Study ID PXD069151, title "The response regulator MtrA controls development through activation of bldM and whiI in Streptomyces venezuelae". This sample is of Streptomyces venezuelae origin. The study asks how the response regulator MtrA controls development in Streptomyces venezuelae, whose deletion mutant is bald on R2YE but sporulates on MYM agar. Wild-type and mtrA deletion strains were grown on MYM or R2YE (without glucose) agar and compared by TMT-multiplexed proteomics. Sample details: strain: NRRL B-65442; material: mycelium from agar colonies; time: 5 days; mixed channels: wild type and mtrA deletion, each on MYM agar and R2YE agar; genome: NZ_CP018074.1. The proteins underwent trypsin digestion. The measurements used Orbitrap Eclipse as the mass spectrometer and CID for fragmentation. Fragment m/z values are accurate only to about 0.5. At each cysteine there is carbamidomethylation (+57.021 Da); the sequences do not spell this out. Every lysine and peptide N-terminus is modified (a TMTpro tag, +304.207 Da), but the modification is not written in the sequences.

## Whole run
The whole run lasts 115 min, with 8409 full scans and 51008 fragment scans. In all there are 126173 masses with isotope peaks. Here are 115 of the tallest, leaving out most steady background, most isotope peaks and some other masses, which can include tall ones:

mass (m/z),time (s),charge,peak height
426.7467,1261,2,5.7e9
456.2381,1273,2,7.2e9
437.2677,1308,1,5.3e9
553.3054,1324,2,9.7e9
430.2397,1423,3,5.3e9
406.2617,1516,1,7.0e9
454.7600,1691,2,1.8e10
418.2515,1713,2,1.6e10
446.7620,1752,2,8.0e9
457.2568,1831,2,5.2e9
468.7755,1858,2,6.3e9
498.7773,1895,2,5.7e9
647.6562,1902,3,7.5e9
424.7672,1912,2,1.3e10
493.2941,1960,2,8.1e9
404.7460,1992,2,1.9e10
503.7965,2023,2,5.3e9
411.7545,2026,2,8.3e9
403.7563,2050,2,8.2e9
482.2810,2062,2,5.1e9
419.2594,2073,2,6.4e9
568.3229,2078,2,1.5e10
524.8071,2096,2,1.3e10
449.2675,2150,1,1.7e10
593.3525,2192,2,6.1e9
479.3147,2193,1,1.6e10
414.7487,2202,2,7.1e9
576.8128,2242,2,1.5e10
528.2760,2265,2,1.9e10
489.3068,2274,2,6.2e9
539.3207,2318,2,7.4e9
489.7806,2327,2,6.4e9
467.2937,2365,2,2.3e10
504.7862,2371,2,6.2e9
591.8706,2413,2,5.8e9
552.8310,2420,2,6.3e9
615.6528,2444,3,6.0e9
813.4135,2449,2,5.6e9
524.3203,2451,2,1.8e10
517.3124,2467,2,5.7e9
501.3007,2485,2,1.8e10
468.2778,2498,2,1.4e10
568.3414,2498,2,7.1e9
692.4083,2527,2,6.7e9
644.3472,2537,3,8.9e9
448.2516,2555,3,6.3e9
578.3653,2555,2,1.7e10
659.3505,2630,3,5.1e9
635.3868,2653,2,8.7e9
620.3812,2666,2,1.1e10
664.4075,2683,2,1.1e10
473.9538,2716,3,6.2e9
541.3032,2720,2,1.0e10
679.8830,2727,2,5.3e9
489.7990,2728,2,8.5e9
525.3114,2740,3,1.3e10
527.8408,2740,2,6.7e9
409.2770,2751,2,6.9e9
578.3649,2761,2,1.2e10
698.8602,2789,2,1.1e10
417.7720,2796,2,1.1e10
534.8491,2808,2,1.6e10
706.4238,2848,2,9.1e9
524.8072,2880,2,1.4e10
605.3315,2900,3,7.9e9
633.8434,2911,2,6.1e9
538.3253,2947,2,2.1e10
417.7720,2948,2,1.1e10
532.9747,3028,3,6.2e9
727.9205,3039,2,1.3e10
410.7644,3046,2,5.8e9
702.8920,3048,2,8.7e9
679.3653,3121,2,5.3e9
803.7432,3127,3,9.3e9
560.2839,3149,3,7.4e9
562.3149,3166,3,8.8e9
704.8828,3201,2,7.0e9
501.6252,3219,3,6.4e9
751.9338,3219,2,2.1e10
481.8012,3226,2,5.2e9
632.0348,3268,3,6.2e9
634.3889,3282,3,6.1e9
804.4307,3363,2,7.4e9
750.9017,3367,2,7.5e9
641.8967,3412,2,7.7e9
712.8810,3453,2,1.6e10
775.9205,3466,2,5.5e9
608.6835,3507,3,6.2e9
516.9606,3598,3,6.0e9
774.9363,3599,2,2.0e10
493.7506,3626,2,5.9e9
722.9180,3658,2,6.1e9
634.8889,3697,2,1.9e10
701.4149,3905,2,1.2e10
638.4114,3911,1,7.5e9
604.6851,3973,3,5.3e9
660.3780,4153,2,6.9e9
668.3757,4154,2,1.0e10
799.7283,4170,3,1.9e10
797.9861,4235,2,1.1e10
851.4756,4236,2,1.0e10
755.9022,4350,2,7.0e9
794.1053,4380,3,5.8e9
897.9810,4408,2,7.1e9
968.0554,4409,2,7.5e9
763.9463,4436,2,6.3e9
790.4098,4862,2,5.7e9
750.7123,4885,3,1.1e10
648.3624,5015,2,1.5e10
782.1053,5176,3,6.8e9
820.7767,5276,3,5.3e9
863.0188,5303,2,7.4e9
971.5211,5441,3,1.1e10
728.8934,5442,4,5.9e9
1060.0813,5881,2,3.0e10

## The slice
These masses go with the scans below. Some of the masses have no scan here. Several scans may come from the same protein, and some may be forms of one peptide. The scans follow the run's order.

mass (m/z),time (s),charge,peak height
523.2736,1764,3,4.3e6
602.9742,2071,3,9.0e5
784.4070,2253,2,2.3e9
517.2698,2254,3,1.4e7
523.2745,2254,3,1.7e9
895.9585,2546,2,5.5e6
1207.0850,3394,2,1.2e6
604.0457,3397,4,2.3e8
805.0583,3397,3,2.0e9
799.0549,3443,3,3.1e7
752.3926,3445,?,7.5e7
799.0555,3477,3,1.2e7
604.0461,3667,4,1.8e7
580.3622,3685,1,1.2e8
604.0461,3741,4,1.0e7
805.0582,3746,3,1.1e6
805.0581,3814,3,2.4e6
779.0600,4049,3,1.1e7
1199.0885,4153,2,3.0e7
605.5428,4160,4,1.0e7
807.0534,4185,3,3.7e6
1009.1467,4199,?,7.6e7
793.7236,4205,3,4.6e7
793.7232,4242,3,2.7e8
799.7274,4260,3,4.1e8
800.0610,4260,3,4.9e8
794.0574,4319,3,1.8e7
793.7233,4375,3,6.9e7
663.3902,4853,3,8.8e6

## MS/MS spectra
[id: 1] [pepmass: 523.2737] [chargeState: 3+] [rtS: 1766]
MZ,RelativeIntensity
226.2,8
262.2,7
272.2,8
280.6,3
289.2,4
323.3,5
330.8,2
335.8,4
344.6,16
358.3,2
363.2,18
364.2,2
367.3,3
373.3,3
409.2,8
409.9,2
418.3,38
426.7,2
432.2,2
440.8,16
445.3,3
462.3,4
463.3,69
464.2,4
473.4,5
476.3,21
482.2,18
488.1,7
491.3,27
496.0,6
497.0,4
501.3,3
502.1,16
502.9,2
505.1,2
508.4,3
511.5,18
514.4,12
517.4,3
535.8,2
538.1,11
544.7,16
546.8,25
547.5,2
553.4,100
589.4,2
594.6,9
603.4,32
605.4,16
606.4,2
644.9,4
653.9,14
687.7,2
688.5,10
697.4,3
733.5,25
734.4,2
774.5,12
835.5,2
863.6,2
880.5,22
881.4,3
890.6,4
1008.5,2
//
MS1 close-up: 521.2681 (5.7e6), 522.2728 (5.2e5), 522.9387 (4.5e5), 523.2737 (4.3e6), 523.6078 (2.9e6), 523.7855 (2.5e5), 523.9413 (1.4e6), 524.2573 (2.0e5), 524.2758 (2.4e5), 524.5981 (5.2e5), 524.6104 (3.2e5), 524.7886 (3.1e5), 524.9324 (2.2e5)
Call: SAPQM(+15.99)QEITSR
Conf.: 99%
From: Crp/Fnr family transcriptional regulator (DEJ46_12835, A0A5P2ASQ0)
Annotation: 553.4 is y9++, 463.3 is b2+, 418.3 is b5++, 603.4 is b8++, 733.5 is y6+, 546.8 is b7++, 880.5 is y7+, 476.3 is y4+, 482.2 is b6++, 363.2 is y3+, 440.8 is y7++, 605.4 is y5+, 653.9 is b9++, 688.5 is b4+, 594.6 is b8-H2O++, 409.2 is b5-H2O++, 262.2 is y2+, 464.2 is b2+ isotope, 367.3 is y6++, 881.4 is y7+ isotope, 697.4 is b10++, 364.2 is y3+ isotope, 835.5 is b5+, 734.4 is y6+ isotope, 1008.5 is y8+, 606.4 is y5+ isotope

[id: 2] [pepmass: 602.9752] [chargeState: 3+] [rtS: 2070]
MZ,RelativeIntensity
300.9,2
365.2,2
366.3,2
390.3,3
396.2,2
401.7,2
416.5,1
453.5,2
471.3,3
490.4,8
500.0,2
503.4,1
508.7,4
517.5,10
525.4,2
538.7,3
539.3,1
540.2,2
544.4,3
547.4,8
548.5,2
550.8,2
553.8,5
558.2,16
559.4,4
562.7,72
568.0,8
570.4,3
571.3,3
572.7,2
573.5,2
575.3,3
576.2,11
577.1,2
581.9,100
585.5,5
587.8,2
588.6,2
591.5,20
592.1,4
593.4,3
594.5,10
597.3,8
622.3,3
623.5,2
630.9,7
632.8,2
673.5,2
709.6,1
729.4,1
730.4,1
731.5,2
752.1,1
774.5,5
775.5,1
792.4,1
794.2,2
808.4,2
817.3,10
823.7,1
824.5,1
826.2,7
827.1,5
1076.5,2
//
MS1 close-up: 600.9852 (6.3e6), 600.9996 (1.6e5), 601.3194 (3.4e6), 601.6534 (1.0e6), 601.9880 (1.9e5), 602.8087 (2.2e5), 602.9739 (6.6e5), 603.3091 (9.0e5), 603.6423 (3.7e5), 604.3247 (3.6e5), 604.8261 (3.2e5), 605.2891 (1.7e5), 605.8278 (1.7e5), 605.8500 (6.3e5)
Call: NQPM(+15.99)NQTEQQLR
Conf.: 99%
From: Crp/Fnr family transcriptional regulator (DEJ46_12835, A0A5P2ASQ0)
Annotation: 581.9 is y9++, 517.5 is b6++, 817.3 is b11++, 568.0 is b7++, 547.4 is b2+, 597.3 is precursor-H2O+++, 630.9 is y10++, 544.4 is y4+, 673.5 is y5+, 548.5 is b2+ isotope

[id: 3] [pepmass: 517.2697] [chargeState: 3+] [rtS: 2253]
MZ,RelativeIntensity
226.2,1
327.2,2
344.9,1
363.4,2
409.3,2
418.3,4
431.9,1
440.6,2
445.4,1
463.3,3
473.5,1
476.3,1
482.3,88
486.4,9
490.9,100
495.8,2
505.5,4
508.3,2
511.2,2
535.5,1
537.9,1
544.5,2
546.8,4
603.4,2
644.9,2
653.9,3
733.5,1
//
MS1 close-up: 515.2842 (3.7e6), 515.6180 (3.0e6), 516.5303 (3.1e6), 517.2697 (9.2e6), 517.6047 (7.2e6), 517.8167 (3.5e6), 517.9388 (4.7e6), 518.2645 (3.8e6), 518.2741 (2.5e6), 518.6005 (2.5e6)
Call: not identified

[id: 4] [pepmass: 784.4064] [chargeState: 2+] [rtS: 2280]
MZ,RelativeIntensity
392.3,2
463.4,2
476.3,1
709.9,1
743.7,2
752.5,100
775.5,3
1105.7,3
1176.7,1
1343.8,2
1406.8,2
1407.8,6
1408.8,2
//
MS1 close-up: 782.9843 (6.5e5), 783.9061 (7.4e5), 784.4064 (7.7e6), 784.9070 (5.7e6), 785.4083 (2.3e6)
Call: SAPQM(+15.99)QEITSR
Conf.: 90%
From: Crp/Fnr family transcriptional regulator (DEJ46_12835, A0A5P2ASQ0)
Annotation: 775.5 is precursor-H2O++, 1105.7 is y9+, 463.4 is b2+, 392.3 is b1+, 476.3 is y4+

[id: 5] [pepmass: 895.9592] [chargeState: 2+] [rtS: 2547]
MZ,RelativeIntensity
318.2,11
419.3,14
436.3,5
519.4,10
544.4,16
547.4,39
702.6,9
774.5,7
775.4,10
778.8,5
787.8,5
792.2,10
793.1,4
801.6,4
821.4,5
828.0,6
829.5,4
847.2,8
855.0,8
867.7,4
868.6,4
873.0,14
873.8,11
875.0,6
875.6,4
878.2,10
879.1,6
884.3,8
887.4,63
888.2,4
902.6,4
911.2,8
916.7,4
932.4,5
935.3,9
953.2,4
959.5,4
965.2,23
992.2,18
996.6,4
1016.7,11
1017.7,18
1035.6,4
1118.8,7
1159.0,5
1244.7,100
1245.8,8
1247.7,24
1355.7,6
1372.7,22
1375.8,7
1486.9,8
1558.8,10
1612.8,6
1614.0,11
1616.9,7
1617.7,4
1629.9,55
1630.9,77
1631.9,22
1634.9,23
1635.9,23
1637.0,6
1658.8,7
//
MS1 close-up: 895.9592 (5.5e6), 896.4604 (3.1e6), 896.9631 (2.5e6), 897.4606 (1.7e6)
Call: NQPMNQTEQQLR
Conf.: 99%
From: Crp/Fnr family transcriptional regulator (DEJ46_12835, A0A5P2ASQ0)
Annotation: 1244.7 is y10+, 887.4 is precursor-H2O++, 547.4 is b2+, 1247.7 is b8+, 1372.7 is y11+, 1017.7 is b6+, 544.4 is y4+, 419.3 is b1+, 1016.7 is y8+, 775.4 is b4+, 519.4 is a2+, 1245.8 is y10+ isotope, 1616.9 is b11+, 1375.8 is b9+, 774.5 is y6+, 1118.8 is b7+, 1355.7 is y11-NH3+, 1617.7 is b11+ isotope, 902.6 is y7+

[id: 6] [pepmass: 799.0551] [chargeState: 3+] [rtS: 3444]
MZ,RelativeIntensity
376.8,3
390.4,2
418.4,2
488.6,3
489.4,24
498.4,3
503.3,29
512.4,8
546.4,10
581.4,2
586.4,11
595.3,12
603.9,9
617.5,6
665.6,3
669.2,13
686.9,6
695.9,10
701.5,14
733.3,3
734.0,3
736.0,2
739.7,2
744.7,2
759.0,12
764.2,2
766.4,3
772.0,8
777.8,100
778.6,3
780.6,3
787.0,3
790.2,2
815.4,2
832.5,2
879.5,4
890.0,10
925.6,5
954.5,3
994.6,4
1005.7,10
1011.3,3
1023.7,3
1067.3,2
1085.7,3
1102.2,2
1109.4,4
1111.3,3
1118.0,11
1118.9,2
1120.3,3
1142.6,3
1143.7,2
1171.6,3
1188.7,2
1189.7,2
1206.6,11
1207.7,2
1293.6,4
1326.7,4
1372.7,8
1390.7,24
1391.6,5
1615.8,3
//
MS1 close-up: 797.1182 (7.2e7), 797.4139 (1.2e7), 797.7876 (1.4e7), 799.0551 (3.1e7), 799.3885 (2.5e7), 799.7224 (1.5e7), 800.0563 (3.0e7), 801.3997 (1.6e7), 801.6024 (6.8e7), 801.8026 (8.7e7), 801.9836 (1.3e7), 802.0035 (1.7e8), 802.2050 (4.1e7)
Call: LQPHD(-18.01)GAPSPDDM(+15.99)DELLSR
Conf.: 75%
Could also be: LQPHDGAPS(-18.01)PDDM(+15.99)DELLSR [5%]
Localization is not certain.
From: Crp/Fnr family transcriptional regulator (DEJ46_12835, A0A5P2ASQ0)
Annotation, taking the likeliest candidate: 503.3 is b7++, 1390.7 is y12+, 701.5 is b11++, 759.0 is b12++, 1206.6 is y10+, 586.4 is b9-H2O++, 1005.7 is b7+, 546.4 is b2+ or y9-H2O++, 695.9 is y12++, 890.0 is b14++, 603.9 is y10++, 1372.7 is y12-H2O+, 686.9 is y12-H2O++, 617.5 is y5+, 925.6 is y17++, 1391.6 is y12+ isotope, 994.6 is y8+, 879.5 is y7+, 1293.6 is y11+, 780.6 is b4+, 954.5 is b15++, 1085.7 is b8-NH3+, 1615.8 is y15+, 1111.3 is b18++, 390.4 is a1+, 1188.7 is y10-H2O+, 1102.2 is b18-H2O++, 832.5 is b13++, 418.4 is b1+, 1189.7 is b9+, 1207.7 is y10+ isotope

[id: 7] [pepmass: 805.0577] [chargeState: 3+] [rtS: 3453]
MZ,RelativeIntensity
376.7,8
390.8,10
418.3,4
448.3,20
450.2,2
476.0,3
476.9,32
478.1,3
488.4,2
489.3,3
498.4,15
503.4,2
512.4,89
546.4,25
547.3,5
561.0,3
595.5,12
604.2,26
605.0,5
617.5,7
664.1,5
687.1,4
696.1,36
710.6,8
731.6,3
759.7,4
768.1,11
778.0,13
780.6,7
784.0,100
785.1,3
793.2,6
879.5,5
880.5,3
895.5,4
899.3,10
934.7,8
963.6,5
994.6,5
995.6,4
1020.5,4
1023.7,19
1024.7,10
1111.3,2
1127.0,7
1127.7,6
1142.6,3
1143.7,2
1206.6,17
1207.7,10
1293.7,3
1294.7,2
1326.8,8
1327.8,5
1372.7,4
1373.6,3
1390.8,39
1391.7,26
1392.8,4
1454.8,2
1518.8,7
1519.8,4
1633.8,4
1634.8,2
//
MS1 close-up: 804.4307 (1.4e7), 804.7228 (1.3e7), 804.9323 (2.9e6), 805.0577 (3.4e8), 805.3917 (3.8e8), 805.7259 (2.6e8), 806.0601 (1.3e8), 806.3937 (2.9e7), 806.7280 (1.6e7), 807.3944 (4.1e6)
Call: LQPHDGAPSPDDM(+15.99)DELLSR
Conf.: 99%
From: Crp/Fnr family transcriptional regulator (DEJ46_12835, A0A5P2ASQ0)
Annotation: 512.4 is b7++, 1390.8 is y12+, 696.1 is y12++, 476.9 is b6++, 1391.7 is y12+ isotope, 604.2 is y10++ or b9++, 546.4 is b2+, 448.3 is b5++, 1023.7 is b7+, 1206.6 is y10+, 595.5 is b9-H2O++ or y10-NH3++, 768.1 is b12++, 390.8 is b4++, 899.3 is b14++, 1024.7 is b7+ isotope, 710.6 is b11++, 934.7 is y17++, 780.6 is b4+, 1518.8 is y14+, 617.5 is y5+, 963.6 is b15++, 879.5 is y7+, 547.3 is b2+ isotope, 994.6 is y8+, 418.3 is b1+, 895.5 is b5+, 1372.7 is y12-H2O+, 1519.8 is y14+ isotope, 1633.8 is y15+, 995.6 is y8+ isotope, 561.0 is b8++, 880.5 is y7+ isotope, 731.6 is y13++, 1293.7 is y11+, 1634.8 is y15+ isotope, 488.4 is y4+, 1294.7 is y11+ isotope

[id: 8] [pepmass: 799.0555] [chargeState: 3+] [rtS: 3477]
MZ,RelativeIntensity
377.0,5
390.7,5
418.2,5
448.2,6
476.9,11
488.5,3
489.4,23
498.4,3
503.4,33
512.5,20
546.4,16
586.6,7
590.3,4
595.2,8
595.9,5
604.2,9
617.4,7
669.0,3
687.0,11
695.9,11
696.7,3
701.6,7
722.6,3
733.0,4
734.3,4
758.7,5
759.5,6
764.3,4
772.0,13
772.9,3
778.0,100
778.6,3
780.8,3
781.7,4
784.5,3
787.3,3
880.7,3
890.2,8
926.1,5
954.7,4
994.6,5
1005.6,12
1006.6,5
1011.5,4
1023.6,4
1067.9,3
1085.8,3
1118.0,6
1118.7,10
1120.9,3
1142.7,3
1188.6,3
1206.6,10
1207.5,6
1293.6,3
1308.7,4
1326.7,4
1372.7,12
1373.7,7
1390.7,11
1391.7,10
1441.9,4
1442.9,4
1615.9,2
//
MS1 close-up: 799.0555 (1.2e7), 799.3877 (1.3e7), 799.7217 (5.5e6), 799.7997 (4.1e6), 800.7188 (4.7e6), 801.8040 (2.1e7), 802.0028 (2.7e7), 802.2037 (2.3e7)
Call: LQPHDGAPS(-18.01)PDDM(+15.99)DELLSR
Conf.: 45%
Could also be: LQPHDGAPSPD(-18.01)DM(+15.99)DELLSR [25%]; LQPHD(-18.01)GAPSPDDM(+15.99)DELLSR [10%]
Localization is not certain.
From: Crp/Fnr family transcriptional regulator (DEJ46_12835, A0A5P2ASQ0), if the peptide is right
Annotation, taking the likeliest candidate: 503.4 is b7-H2O++, 512.5 is b7++, 546.4 is b2+, 1005.6 is b7-H2O+, 1372.7 is y12+, 476.9 is b6++, 687.0 is y12++, 1206.6 is y10+, 604.2 is y10++, 890.2 is b14++, 701.6 is b11++, 1373.7 is y12+ isotope, 617.4 is y5+, 1207.5 is y10+ isotope, 994.6 is y8+, 418.2 is b1+, 954.7 is b15++, 1023.6 is b7+, 1188.6 is y10-H2O+, 488.5 is y4+, 722.6 is y13++, 1120.9 is b8+, 1615.9 is y15+

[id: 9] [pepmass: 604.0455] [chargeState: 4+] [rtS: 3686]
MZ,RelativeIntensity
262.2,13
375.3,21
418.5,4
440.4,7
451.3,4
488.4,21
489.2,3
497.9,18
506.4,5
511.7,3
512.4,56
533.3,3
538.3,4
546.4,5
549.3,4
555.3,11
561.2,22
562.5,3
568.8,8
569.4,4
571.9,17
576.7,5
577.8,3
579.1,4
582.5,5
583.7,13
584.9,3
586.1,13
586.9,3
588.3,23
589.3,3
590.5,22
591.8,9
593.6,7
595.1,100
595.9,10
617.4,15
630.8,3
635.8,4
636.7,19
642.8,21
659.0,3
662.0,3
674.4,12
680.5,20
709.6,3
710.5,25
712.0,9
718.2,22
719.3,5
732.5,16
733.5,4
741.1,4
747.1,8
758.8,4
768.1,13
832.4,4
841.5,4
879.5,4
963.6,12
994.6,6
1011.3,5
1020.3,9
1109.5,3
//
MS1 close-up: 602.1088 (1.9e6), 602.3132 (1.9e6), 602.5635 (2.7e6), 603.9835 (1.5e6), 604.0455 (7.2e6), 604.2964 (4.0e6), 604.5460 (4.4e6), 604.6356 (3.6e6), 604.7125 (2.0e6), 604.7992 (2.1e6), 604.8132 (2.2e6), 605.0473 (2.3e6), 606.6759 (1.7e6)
The same neutral mass as scan 7, in a different charge state, but 4 min later. Shared peaks include that scan's b8++, b11++, b12++, b15++, y4+, y5+, y7+ and y8+.
Call: LQPHDGAPSPDDM(+15.99)DELLSR
Conf.: 99%
From: Crp/Fnr family transcriptional regulator (DEJ46_12835, A0A5P2ASQ0)
Annotation: 512.4 is b7++, 710.5 is b11++, 561.2 is b8++, 488.4 is y4+, 375.3 is y3+, 497.9 is y8++, 732.5 is y6+, 617.4 is y5+, 768.1 is b12++, 262.2 is y2+, 963.6 is b15++, 555.3 is y9++, 1020.3 is b16++, 440.4 is y7++, 994.6 is y8+, 841.5 is b13++, 879.5 is y7+, 418.5 is b1+, 733.5 is y6+ isotope, 489.2 is y4+ isotope, 1109.5 is y9+

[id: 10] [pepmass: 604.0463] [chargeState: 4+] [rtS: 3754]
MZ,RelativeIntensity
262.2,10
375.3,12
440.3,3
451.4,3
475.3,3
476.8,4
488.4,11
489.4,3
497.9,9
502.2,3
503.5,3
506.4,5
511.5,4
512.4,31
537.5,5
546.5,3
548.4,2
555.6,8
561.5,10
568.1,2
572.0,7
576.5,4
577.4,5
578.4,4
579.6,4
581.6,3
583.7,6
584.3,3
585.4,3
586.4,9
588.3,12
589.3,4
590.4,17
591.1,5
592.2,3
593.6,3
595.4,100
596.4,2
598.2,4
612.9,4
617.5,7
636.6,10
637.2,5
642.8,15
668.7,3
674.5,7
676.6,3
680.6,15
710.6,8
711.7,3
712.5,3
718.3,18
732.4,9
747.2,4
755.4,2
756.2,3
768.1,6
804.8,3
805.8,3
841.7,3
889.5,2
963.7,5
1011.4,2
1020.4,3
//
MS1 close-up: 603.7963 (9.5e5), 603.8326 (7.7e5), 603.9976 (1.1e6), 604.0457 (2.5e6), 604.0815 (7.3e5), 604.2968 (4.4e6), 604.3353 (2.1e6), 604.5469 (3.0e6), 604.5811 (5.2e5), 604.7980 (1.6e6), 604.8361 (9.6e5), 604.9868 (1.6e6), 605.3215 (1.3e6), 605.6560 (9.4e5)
Same precursor as scan 9. The peaks in common include that scan's b7++, y2+, y3+, y4+, y6+ and y8++.
Call: LQPHDGAPSPDDM(+15.99)DELLSR
Conf.: 99%
From: Crp/Fnr family transcriptional regulator (DEJ46_12835, A0A5P2ASQ0)
Annotation: 512.4 is b7++, 375.3 is y3+, 488.4 is y4+, 262.2 is y2+, 497.9 is y8++, 732.4 is y6+, 489.4 is y4+ isotope

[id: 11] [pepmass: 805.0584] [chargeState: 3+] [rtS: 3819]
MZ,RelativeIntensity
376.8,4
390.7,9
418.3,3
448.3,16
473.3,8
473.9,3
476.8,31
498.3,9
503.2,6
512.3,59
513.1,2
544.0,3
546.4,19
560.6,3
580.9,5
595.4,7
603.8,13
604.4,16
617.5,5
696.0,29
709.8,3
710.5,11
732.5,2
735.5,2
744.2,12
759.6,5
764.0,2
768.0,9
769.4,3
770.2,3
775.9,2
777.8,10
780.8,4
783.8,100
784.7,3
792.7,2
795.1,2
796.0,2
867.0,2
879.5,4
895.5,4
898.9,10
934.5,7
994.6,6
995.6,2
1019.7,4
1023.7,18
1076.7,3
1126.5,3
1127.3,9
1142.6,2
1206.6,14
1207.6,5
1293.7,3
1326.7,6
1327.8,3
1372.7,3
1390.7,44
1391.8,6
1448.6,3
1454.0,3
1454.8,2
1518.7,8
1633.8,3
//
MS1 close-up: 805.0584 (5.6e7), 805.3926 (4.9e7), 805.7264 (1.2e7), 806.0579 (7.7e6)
Same neutral mass as scan 9, at another charge, but 2 min later. Shared peaks include that scan's b1+, b7++, b11++, b12++, y5+, y6+, y7+ and y8+.
Call: LQPHDGAPSPDDM(+15.99)DELLSR
Conf.: 99%
From: Crp/Fnr family transcriptional regulator (DEJ46_12835, A0A5P2ASQ0)
Annotation: 512.3 is b7++, 1390.7 is y12+, 476.8 is b6++, 696.0 is y12++, 546.4 is b2+, 1023.7 is b7+, 448.3 is b5++, 1206.6 is y10+, 603.8 is y10++, 710.5 is b11++, 898.9 is b14++, 390.7 is b4++, 768.0 is b12++, 1518.7 is y14+, 994.6 is y8+, 1391.8 is y12+ isotope, 617.5 is y5+, 895.5 is b5+, 879.5 is y7+, 1076.7 is b17++, 1633.8 is y15+, 418.3 is b1+, 1293.7 is y11+, 995.6 is y8+ isotope, 732.5 is y6+

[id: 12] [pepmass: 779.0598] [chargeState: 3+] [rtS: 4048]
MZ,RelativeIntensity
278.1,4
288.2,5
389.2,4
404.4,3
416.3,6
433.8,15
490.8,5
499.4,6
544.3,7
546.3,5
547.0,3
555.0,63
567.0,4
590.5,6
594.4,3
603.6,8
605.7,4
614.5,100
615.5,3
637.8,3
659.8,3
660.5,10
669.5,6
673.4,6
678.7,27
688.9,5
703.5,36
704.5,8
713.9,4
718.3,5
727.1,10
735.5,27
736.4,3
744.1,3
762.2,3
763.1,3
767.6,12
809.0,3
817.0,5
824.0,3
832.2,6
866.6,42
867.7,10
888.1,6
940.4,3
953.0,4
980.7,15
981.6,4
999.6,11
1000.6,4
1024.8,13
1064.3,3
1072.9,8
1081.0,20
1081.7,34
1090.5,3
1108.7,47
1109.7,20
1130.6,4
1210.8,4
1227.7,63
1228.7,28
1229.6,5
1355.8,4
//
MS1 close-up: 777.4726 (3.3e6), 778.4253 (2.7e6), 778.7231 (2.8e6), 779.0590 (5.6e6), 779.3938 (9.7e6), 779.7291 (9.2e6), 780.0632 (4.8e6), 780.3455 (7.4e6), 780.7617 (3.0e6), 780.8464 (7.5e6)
Call: VADLYNQPMN(-17.03)QTEQQLR
Conf.: 45%
Could also be: VADLYNQPMNQ(-17.03)TEQQLR [25%]
Localization is not certain.
From: Crp/Fnr family transcriptional regulator (DEJ46_12835, A0A5P2ASQ0), if the peptide is right
Annotation, taking the likeliest candidate: 614.5 is y10++, 555.0 is b7++, 1227.7 is y10+, 1108.7 is b7+, 866.6 is b5+, 703.5 is b4+, 1228.7 is y10+ isotope, 678.7 is y11++, 735.5 is y12++, 1109.7 is b7+ isotope, 1081.0 is b16++, 980.7 is b6+, 433.8 is b5++, 1024.8 is b15++, 999.6 is y8+, 727.1 is y12-NH3++, 867.7 is b5+ isotope, 704.5 is b4+ isotope, 603.6 is b8++, 544.3 is y4+, 590.5 is b3+, 416.3 is y3+, 673.4 is y5+, 832.2 is b12++, 288.2 is y2+, 817.0 is y13++, 1000.6 is y8+ isotope, 1355.8 is y11+, 1130.6 is y9+, 594.4 is b8-H2O++, 404.4 is b1+

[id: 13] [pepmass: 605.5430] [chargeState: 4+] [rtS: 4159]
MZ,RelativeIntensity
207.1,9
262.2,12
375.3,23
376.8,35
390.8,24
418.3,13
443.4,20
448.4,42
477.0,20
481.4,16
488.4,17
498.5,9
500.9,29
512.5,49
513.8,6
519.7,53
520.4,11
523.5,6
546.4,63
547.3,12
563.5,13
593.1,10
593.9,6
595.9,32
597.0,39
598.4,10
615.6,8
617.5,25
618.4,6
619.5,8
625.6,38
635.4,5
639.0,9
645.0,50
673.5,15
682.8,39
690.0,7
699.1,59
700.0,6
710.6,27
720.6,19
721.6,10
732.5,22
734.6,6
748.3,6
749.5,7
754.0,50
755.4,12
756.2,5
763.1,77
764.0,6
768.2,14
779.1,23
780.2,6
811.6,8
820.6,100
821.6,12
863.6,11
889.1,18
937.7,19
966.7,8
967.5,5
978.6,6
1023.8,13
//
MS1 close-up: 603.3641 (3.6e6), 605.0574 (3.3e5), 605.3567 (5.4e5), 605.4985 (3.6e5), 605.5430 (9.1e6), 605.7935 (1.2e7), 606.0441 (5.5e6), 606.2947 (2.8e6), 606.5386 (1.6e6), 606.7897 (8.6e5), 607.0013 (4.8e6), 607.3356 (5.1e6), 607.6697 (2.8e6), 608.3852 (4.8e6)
Call: none found

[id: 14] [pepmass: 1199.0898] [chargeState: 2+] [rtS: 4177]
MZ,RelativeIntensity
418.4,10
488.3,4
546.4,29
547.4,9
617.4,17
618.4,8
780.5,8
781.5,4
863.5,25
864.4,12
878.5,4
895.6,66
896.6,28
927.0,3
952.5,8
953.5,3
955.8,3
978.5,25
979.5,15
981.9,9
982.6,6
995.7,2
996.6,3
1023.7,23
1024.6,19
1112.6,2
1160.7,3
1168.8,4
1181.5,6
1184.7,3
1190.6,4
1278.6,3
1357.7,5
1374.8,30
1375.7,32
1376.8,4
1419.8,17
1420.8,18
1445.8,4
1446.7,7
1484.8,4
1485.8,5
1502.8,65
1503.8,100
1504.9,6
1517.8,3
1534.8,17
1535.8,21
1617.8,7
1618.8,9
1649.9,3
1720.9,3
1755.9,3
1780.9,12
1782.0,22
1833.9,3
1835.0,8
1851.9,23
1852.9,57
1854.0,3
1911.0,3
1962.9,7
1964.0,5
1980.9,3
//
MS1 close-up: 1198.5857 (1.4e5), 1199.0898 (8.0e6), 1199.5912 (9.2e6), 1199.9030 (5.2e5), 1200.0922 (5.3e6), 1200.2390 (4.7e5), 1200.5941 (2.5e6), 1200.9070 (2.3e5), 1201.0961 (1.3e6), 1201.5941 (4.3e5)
Relative to scan 7, this peptide measures about 15.99 Da lighter. Recurring here: scan 7's b1+, b2+, b4+, b5+, b7+ and y5+. Shifted by that mass: that scan's y7+ to 863.5, y8+ to 978.5, y12+ to 1374.8, y14+ to 1502.8, y15+ to 1617.8.
Call: LQPHDGAPSPDDMDELLSR
Conf.: 99%
From: Crp/Fnr family transcriptional regulator (DEJ46_12835, A0A5P2ASQ0)
Annotation: 895.6 is b5+, 1502.8 is y14+, 1375.7 is y12+ isotope, 1374.8 is y12+, 546.4 is b2+, 896.6 is b5+ isotope, 863.5 is y7+, 978.5 is y8+, 1023.7 is b7+, 1851.9 is y17+, 1420.8 is b11+ isotope, 617.4 is y5+, 1419.8 is b11+, 1534.8 is b12+, 979.5 is y8+ isotope, 864.4 is y7+ isotope, 1780.9 is b14+, 418.4 is b1+, 780.5 is b4+, 952.5 is b6+, 618.4 is y5+ isotope, 1962.9 is y18-NH3+, 1617.8 is y15+, 1964.0 is y18-NH3+ isotope, 1357.7 is y12-NH3+, 1485.8 is y14-NH3+, 781.5 is b4+ isotope, 1445.8 is y13+, 878.5 is b5-NH3+, 1484.8 is y14-H2O+, 953.5 is b6+ isotope, 1517.8 is b12-NH3+, 1833.9 is y17-H2O+, 995.7 is a7+

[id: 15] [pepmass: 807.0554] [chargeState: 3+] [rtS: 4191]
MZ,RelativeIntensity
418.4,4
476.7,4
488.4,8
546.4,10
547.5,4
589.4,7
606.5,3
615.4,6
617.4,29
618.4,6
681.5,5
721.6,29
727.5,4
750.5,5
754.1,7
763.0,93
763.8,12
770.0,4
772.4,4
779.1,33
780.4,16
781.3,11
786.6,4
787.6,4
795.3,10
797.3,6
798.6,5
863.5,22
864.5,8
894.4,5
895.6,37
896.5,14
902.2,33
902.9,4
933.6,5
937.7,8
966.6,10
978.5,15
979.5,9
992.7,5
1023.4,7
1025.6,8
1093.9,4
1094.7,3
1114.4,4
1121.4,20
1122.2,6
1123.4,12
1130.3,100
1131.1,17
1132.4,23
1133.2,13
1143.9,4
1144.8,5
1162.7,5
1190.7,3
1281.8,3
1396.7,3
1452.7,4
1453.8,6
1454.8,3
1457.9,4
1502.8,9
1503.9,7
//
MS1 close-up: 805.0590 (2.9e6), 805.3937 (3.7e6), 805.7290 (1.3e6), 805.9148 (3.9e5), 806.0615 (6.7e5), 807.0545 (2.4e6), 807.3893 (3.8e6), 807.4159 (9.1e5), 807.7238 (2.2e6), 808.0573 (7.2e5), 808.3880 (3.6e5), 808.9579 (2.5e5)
Call: no confident match

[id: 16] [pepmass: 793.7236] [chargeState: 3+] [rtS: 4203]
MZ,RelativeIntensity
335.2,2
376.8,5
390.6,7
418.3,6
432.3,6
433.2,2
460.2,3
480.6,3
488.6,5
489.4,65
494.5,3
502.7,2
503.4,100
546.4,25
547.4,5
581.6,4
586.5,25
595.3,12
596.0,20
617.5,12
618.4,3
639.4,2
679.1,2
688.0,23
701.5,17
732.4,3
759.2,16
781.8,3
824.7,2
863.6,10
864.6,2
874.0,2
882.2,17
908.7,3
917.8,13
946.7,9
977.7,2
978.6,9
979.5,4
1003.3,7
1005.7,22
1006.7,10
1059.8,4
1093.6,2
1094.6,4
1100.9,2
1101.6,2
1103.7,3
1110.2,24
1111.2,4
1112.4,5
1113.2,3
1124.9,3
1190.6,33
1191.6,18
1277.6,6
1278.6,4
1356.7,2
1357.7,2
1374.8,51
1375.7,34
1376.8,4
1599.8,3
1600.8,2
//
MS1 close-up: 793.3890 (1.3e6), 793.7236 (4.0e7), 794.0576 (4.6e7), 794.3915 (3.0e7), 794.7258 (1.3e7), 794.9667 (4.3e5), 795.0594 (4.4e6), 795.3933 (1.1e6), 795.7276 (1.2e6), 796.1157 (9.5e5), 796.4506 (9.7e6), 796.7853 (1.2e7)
Compared with scan 14, the neutral mass is about 18.02 Da lighter. The peaks in common include that scan's b1+, b2+, y5+, y7+, y8+ and y12+. Shifted by that mass: that scan's b7+ to 1005.7, y15+ to 1599.8.
Call: LQPHD(-18.01)GAPSPDDMDELLSR
Conf.: 85%
From: Crp/Fnr family transcriptional regulator (DEJ46_12835, A0A5P2ASQ0)
Annotation: 503.4 is b7++, 1374.8 is y12+, 1375.7 is y12+ isotope, 1190.6 is y10+, 546.4 is b2+, 586.5 is b9-H2O++, 688.0 is y12++, 1005.7 is b7+, 596.0 is y10++, 1191.6 is y10+ isotope, 701.5 is b11++, 882.2 is b14++, 759.2 is b12++, 917.8 is y17++, 595.3 is b9++, 617.5 is y5+, 863.6 is y7+, 1006.7 is b7+ isotope, 978.6 is y8+, 946.7 is b15++, 1003.3 is b16++, 1277.6 is y11+, 432.3 is y7++, 418.3 is b1+, 488.6 is y4+, 1059.8 is b17++, 1278.6 is y11+ isotope, 979.5 is y8+ isotope, 1599.8 is y15+, 618.4 is y5+ isotope, 732.4 is y6+, 908.7 is y17-H2O++, 977.7 is a7+, 1356.7 is y12-H2O+, 824.7 is b13++, 864.6 is y7+ isotope, 1093.6 is y9+, 639.4 is y11++, 1600.8 is y15+ isotope, 679.1 is y12-H2O++, 1357.7 is y12-H2O+ isotope

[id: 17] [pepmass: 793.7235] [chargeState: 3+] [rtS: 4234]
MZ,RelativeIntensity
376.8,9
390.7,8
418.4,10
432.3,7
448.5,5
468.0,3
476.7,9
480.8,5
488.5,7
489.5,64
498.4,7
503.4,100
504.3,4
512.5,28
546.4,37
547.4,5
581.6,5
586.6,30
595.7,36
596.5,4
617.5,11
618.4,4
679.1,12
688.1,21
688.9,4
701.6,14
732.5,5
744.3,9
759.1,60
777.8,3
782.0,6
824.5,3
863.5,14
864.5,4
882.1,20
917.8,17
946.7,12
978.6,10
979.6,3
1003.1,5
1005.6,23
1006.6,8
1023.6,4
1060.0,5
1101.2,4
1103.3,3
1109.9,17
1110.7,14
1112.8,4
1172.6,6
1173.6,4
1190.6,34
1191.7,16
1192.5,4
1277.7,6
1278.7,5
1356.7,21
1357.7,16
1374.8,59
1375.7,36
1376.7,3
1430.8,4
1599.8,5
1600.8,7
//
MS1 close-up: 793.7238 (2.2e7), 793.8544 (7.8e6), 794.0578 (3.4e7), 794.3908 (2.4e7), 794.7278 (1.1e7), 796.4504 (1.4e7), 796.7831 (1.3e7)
Call: LQPHD(-18.01)GAPSPDDMDELLSR
Conf.: 45%
Could also be: LQPHDGAPS(-18.01)PDDMDELLSR [30%]
Localization is not certain.
From: Crp/Fnr family transcriptional regulator (DEJ46_12835, A0A5P2ASQ0), if the peptide is right
Annotation, taking the likeliest candidate: 503.4 is b7++, 759.1 is b12++, 1374.8 is y12+, 546.4 is b2+, 1375.7 is y12+ isotope, 595.7 is b9++, 1190.6 is y10+, 586.6 is b9-H2O++, 1005.6 is b7+, 1356.7 is y12-H2O+, 688.1 is y12++, 882.1 is b14++, 917.8 is y17++, 1191.7 is y10+ isotope, 1357.7 is y12-H2O+ isotope, 863.5 is y7+, 701.6 is b11++, 946.7 is b15++, 679.1 is y12-H2O++, 617.5 is y5+, 978.6 is y8+, 418.4 is b1+, 390.7 is b4++, 1006.6 is b7+ isotope, 488.5 is y4+, 432.3 is y7++, 1277.7 is y11+, 1003.1 is b16++, 1278.7 is y11+ isotope, 1599.8 is y15+, 732.5 is y6+, 864.5 is y7+ isotope, 618.4 is y5+ isotope, 468.0 is b6++, 824.5 is b13++, 979.6 is y8+ isotope, 1103.3 is b18++

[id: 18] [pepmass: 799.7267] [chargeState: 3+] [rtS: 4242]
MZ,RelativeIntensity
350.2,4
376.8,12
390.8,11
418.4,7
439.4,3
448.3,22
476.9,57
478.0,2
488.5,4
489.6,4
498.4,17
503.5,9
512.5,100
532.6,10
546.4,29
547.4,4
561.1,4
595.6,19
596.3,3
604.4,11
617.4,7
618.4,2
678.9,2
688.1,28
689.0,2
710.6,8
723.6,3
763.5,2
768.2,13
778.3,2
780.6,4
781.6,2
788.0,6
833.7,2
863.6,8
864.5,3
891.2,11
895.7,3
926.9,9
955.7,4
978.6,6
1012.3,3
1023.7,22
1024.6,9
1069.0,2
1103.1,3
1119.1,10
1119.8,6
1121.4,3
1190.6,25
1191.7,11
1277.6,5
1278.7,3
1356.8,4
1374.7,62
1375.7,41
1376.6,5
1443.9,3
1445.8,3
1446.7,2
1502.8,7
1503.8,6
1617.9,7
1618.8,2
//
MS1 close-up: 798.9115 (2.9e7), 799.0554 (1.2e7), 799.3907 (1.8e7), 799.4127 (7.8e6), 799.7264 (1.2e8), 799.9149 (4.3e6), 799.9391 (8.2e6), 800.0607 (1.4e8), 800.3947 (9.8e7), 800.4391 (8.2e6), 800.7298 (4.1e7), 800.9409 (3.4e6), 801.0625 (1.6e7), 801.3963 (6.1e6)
Same neutral mass as scan 14, in a different charge state. The peaks in common include that scan's b7+, y5+, y7+, y8+, y12+, y13+, y14+ and y15+.
Call: LQPHDGAPSPDDMDELLSR
Conf.: 99%
From: Crp/Fnr family transcriptional regulator (DEJ46_12835, A0A5P2ASQ0)
Annotation: 512.5 is b7++, 1374.7 is y12+, 476.9 is b6++, 1375.7 is y12+ isotope, 546.4 is b2+, 688.1 is y12++, 1190.6 is y10+, 1023.7 is b7+, 448.3 is b5++, 595.6 is b9-H2O++ or y10++, 768.2 is b12++, 1191.7 is y10+ isotope, 604.4 is b9++, 390.8 is b4++, 891.2 is b14++, 503.5 is b7-H2O++, 926.9 is y17++, 1024.6 is b7+ isotope, 710.6 is b11++, 863.6 is y7+, 617.4 is y5+, 1617.9 is y15+, 1502.8 is y14+, 418.4 is b1+, 978.6 is y8+, 1503.8 is y14+ isotope, 1277.6 is y11+, 488.5 is y4+, 955.7 is b15++, 780.6 is b4+, 561.1 is b8++, 1278.7 is y11+ isotope, 1103.1 is b18-H2O++, 895.7 is b5+, 864.5 is y7+ isotope, 1445.8 is y13+, 723.6 is y13++, 833.7 is b13++, 1446.7 is y13+ isotope, 618.4 is y5+ isotope, 781.6 is b4+ isotope, 678.9 is y12-H2O++, 763.5 is b4-NH3+, 1618.8 is y15+ isotope

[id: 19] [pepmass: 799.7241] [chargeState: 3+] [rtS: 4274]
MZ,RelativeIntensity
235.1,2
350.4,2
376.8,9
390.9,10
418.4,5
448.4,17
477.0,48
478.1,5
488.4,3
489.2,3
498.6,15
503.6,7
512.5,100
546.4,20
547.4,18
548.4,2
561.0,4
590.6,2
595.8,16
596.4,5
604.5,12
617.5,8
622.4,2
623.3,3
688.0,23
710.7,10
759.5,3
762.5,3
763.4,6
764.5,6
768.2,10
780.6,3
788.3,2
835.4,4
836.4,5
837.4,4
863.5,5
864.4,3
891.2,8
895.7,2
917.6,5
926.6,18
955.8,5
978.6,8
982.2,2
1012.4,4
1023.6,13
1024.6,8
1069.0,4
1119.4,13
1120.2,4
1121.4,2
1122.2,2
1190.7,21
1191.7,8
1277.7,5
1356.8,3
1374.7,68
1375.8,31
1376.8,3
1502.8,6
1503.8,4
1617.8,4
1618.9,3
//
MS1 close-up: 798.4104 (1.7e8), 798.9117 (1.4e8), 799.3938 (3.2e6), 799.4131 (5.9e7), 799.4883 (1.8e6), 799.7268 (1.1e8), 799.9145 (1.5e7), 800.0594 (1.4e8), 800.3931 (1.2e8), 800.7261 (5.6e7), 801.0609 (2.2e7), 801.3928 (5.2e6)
Same precursor as scan 18. The peaks in common include that scan's y8+, y10+, y11+, y12+, y12++, y14+, y15+ and y17++.
Call: LQPHDGAPSPDDMDELLSR
Conf.: 99%
From: Crp/Fnr family transcriptional regulator (DEJ46_12835, A0A5P2ASQ0)
Annotation: 512.5 is b7++, 1374.7 is y12+, 477.0 is b6++, 1375.8 is y12+ isotope, 688.0 is y12++, 1190.7 is y10+, 546.4 is b2+, 926.6 is y17++, 448.4 is b5++, 595.8 is y10++ or b9-H2O++, 1023.6 is b7+, 604.5 is b9++, 768.2 is b12++, 710.7 is b11++, 390.9 is b4++, 1024.6 is b7+ isotope, 617.5 is y5+, 978.6 is y8+, 891.2 is b14++, 1191.7 is y10+ isotope, 1502.8 is y14+, 955.8 is b15++, 418.4 is b1+, 863.5 is y7+, 917.6 is y17-H2O++, 1277.7 is y11+, 1617.8 is y15+, 1503.8 is y14+ isotope, 561.0 is b8++, 780.6 is b4+, 1618.9 is y15+ isotope, 488.4 is y4+, 762.5 is b4-H2O+, 864.4 is y7+ isotope, 895.7 is b5+

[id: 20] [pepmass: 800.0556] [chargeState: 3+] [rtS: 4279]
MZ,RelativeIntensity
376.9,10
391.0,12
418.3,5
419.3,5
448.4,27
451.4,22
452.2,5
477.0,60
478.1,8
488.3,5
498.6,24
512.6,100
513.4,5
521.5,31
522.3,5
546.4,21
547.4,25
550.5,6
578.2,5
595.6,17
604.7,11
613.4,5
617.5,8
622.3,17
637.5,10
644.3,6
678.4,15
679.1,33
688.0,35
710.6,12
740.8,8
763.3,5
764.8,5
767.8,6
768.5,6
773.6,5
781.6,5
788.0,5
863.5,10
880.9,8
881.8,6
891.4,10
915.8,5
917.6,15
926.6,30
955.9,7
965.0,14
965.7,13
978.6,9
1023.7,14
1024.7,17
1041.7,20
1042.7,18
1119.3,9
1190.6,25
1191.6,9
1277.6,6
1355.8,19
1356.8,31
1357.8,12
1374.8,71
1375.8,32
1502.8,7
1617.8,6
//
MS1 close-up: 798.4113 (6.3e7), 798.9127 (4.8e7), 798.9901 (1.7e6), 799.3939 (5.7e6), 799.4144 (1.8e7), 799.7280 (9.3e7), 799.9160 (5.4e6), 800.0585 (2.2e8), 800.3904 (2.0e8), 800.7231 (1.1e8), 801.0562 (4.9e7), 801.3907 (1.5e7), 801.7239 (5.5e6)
Compared with scan 14, this peptide measures about 0.98 Da heavier. The peaks in common include scan 14's b1+, y5+, y7+, y8+, y12+, y14+ and y15+.
Call: LQ(+0.98)PHDGAPSPDDMDELLSR
Conf.: 95%
From: Crp/Fnr family transcriptional regulator (DEJ46_12835, A0A5P2ASQ0)
Annotation: 1374.8 is y12+, 688.0 is y12++, 679.1 is y12-H2O++, 1375.8 is y12+ isotope, 926.6 is y17++, 1190.6 is y10+, 547.4 is b2+ or y9++, 1024.7 is b7+, 917.6 is y17-H2O++, 604.7 is b9++, 891.4 is b14++, 863.5 is y7+, 978.6 is y8+, 1191.6 is y10+ isotope, 617.5 is y5+, 1502.8 is y14+, 955.9 is b15++, 1617.8 is y15+, 1277.6 is y11+, 768.5 is b12++, 488.3 is y4+, 781.6 is b4+, 418.3 is b1+

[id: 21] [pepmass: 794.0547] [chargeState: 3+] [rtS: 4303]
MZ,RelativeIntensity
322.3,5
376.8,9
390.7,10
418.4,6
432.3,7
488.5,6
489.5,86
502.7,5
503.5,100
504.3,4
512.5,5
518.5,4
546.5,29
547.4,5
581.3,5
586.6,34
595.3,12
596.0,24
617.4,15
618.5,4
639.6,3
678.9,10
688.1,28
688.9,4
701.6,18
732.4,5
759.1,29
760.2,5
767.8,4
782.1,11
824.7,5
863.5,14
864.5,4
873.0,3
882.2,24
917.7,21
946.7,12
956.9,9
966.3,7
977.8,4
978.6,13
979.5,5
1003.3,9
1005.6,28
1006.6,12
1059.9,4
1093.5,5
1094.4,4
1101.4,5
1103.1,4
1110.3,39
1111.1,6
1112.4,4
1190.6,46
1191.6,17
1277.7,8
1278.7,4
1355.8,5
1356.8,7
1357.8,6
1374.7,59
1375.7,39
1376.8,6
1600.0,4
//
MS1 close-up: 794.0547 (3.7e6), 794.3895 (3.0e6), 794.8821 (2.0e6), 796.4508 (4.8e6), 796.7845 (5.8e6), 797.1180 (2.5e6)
Call: unknown

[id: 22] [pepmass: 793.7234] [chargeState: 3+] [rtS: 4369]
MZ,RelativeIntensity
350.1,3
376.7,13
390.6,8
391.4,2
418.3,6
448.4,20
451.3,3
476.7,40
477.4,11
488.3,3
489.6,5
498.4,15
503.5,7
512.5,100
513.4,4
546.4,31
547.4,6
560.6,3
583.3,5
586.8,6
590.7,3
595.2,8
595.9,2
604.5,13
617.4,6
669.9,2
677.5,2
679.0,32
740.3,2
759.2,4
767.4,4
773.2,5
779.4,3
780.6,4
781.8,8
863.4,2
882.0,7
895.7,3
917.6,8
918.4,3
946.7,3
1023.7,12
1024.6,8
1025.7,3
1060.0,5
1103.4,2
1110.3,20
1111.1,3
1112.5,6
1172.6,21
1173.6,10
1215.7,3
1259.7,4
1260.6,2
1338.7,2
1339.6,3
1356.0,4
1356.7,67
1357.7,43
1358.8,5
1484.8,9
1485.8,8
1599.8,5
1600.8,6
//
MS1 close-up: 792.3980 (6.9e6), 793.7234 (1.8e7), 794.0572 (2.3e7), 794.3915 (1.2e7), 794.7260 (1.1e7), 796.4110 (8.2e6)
Call: LQPHDGAPSPD(-18.01)DMDELLSR
Conf.: 45%
Could also be: LQPHDGAPSPDD(-18.01)MDELLSR [30%]; LQPHDGAPS(-18.01)PDDMDELLSR [10%]
Localization is not certain.
From: Crp/Fnr family transcriptional regulator (DEJ46_12835, A0A5P2ASQ0)
Annotation, taking the likeliest candidate: 512.5 is b7++, 1356.7 is y12+, 1357.7 is y12+ isotope, 476.7 is b6++, 679.0 is y12++, 546.4 is b2+, 1172.6 is y10+, 448.4 is b5++, 604.5 is b9++, 1023.7 is b7+, 1173.6 is y10+ isotope, 1484.8 is y14+, 917.6 is y17++, 1485.8 is y14+ isotope, 390.6 is b4++, 1024.6 is b7+ isotope, 882.0 is b14++, 418.3 is b1+, 1600.8 is y15+ isotope, 547.4 is b2+ isotope, 617.4 is y5+, 586.8 is y10++, 1599.8 is y15+, 1259.7 is y11+, 780.6 is b4+, 946.7 is b15++, 895.7 is b5+, 488.3 is y4+, 669.9 is y12-H2O++, 1338.7 is y12-H2O+, 863.4 is y7+, 1260.6 is y11+ isotope

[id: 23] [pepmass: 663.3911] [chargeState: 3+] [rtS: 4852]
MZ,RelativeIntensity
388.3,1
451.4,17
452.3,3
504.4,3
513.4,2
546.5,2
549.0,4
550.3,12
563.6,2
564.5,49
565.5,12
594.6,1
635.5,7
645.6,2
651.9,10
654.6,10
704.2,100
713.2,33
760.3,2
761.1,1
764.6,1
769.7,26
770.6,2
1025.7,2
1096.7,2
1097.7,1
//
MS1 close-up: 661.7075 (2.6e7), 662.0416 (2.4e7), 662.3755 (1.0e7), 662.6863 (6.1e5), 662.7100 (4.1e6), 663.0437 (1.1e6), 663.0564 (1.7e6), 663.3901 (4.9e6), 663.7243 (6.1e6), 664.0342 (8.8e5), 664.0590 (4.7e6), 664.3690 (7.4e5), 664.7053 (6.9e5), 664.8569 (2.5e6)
Call: EYELSVAQTVLK
Conf.: 90%
From: Crp/Fnr family transcriptional regulator (DEJ46_12835, A0A5P2ASQ0)
Annotation: 704.2 is b10-H2O++, 564.5 is y2+, 713.2 is b10++, 769.7 is b11++, 451.4 is y1+, 565.5 is y2+ isotope, 654.6 is b9-H2O++, 549.0 is b7++, 504.4 is b6-H2O++, 452.3 is y1+ isotope, 1025.7 is b6+, 1096.7 is b7+, 764.6 is y4+, 1097.7 is b7+ isotope

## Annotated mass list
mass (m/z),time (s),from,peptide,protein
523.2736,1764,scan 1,SAPQM(+15.99)QEITSR,Crp/Fnr family transcriptional regulator (A0A5P2ASQ0)
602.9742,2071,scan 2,NQPM(+15.99)NQTEQQLR,Crp/Fnr family transcriptional regulator (A0A5P2ASQ0)
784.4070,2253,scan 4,SAPQM(+15.99)QEITSR,Crp/Fnr family transcriptional regulator (A0A5P2ASQ0)
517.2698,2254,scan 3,unassigned,-
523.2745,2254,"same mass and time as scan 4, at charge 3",SAPQM(+15.99)QEITSR,Crp/Fnr family transcriptional regulator (A0A5P2ASQ0)
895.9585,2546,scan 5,NQPMNQTEQQLR,Crp/Fnr family transcriptional regulator (A0A5P2ASQ0)
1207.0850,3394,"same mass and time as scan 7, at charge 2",LQPHDGAPSPDDM(+15.99)DELLSR,Crp/Fnr family transcriptional regulator (A0A5P2ASQ0)
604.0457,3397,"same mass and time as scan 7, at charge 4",LQPHDGAPSPDDM(+15.99)DELLSR,Crp/Fnr family transcriptional regulator (A0A5P2ASQ0)
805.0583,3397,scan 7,LQPHDGAPSPDDM(+15.99)DELLSR,Crp/Fnr family transcriptional regulator (A0A5P2ASQ0)
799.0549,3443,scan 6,LQPHD(-18.01)GAPSPDDM(+15.99)DELLSR (site uncertain),Crp/Fnr family transcriptional regulator (A0A5P2ASQ0)
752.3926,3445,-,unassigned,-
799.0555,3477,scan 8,LQPHDGAPS(-18.01)PDDM(+15.99)DELLSR (only a guess),"Crp/Fnr family transcriptional regulator (A0A5P2ASQ0), if the peptide is right"
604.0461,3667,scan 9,LQPHDGAPSPDDM(+15.99)DELLSR,Crp/Fnr family transcriptional regulator (A0A5P2ASQ0)
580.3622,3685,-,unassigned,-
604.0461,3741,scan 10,LQPHDGAPSPDDM(+15.99)DELLSR,Crp/Fnr family transcriptional regulator (A0A5P2ASQ0)
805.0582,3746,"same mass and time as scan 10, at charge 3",LQPHDGAPSPDDM(+15.99)DELLSR,Crp/Fnr family transcriptional regulator (A0A5P2ASQ0)
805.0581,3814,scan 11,LQPHDGAPSPDDM(+15.99)DELLSR,Crp/Fnr family transcriptional regulator (A0A5P2ASQ0)
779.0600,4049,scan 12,VADLYNQPMN(-17.03)QTEQQLR (only a guess),"Crp/Fnr family transcriptional regulator (A0A5P2ASQ0), if the peptide is right"
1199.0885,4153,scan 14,LQPHDGAPSPDDMDELLSR,Crp/Fnr family transcriptional regulator (A0A5P2ASQ0)
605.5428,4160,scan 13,unassigned,-
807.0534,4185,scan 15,unassigned,-
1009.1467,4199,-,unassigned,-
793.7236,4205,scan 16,LQPHD(-18.01)GAPSPDDMDELLSR,Crp/Fnr family transcriptional regulator (A0A5P2ASQ0)
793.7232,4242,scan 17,LQPHD(-18.01)GAPSPDDMDELLSR (only a guess),"Crp/Fnr family transcriptional regulator (A0A5P2ASQ0), if the peptide is right"
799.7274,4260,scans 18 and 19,LQPHDGAPSPDDMDELLSR,Crp/Fnr family transcriptional regulator (A0A5P2ASQ0)
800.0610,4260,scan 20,LQ(+0.98)PHDGAPSPDDMDELLSR,Crp/Fnr family transcriptional regulator (A0A5P2ASQ0)
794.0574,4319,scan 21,unassigned,-
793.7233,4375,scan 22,LQPHDGAPSPD(-18.01)DMDELLSR (site uncertain),Crp/Fnr family transcriptional regulator (A0A5P2ASQ0)
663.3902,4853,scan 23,EYELSVAQTVLK,Crp/Fnr family transcriptional regulator (A0A5P2ASQ0)

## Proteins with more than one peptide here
- Scans 1, 2, 4, 5, 6, 7, 9, 10, 11, 14, 16, 18, 19, 20, 22 and 23: 4 peptides of Crp/Fnr family transcriptional regulator (DEJ46_12835, A0A5P2ASQ0). These scans cover residues 34-44, 255-266, 276-287 and 319-337 of its 470 residues. Scans 8, 12 and 17 may belong here too.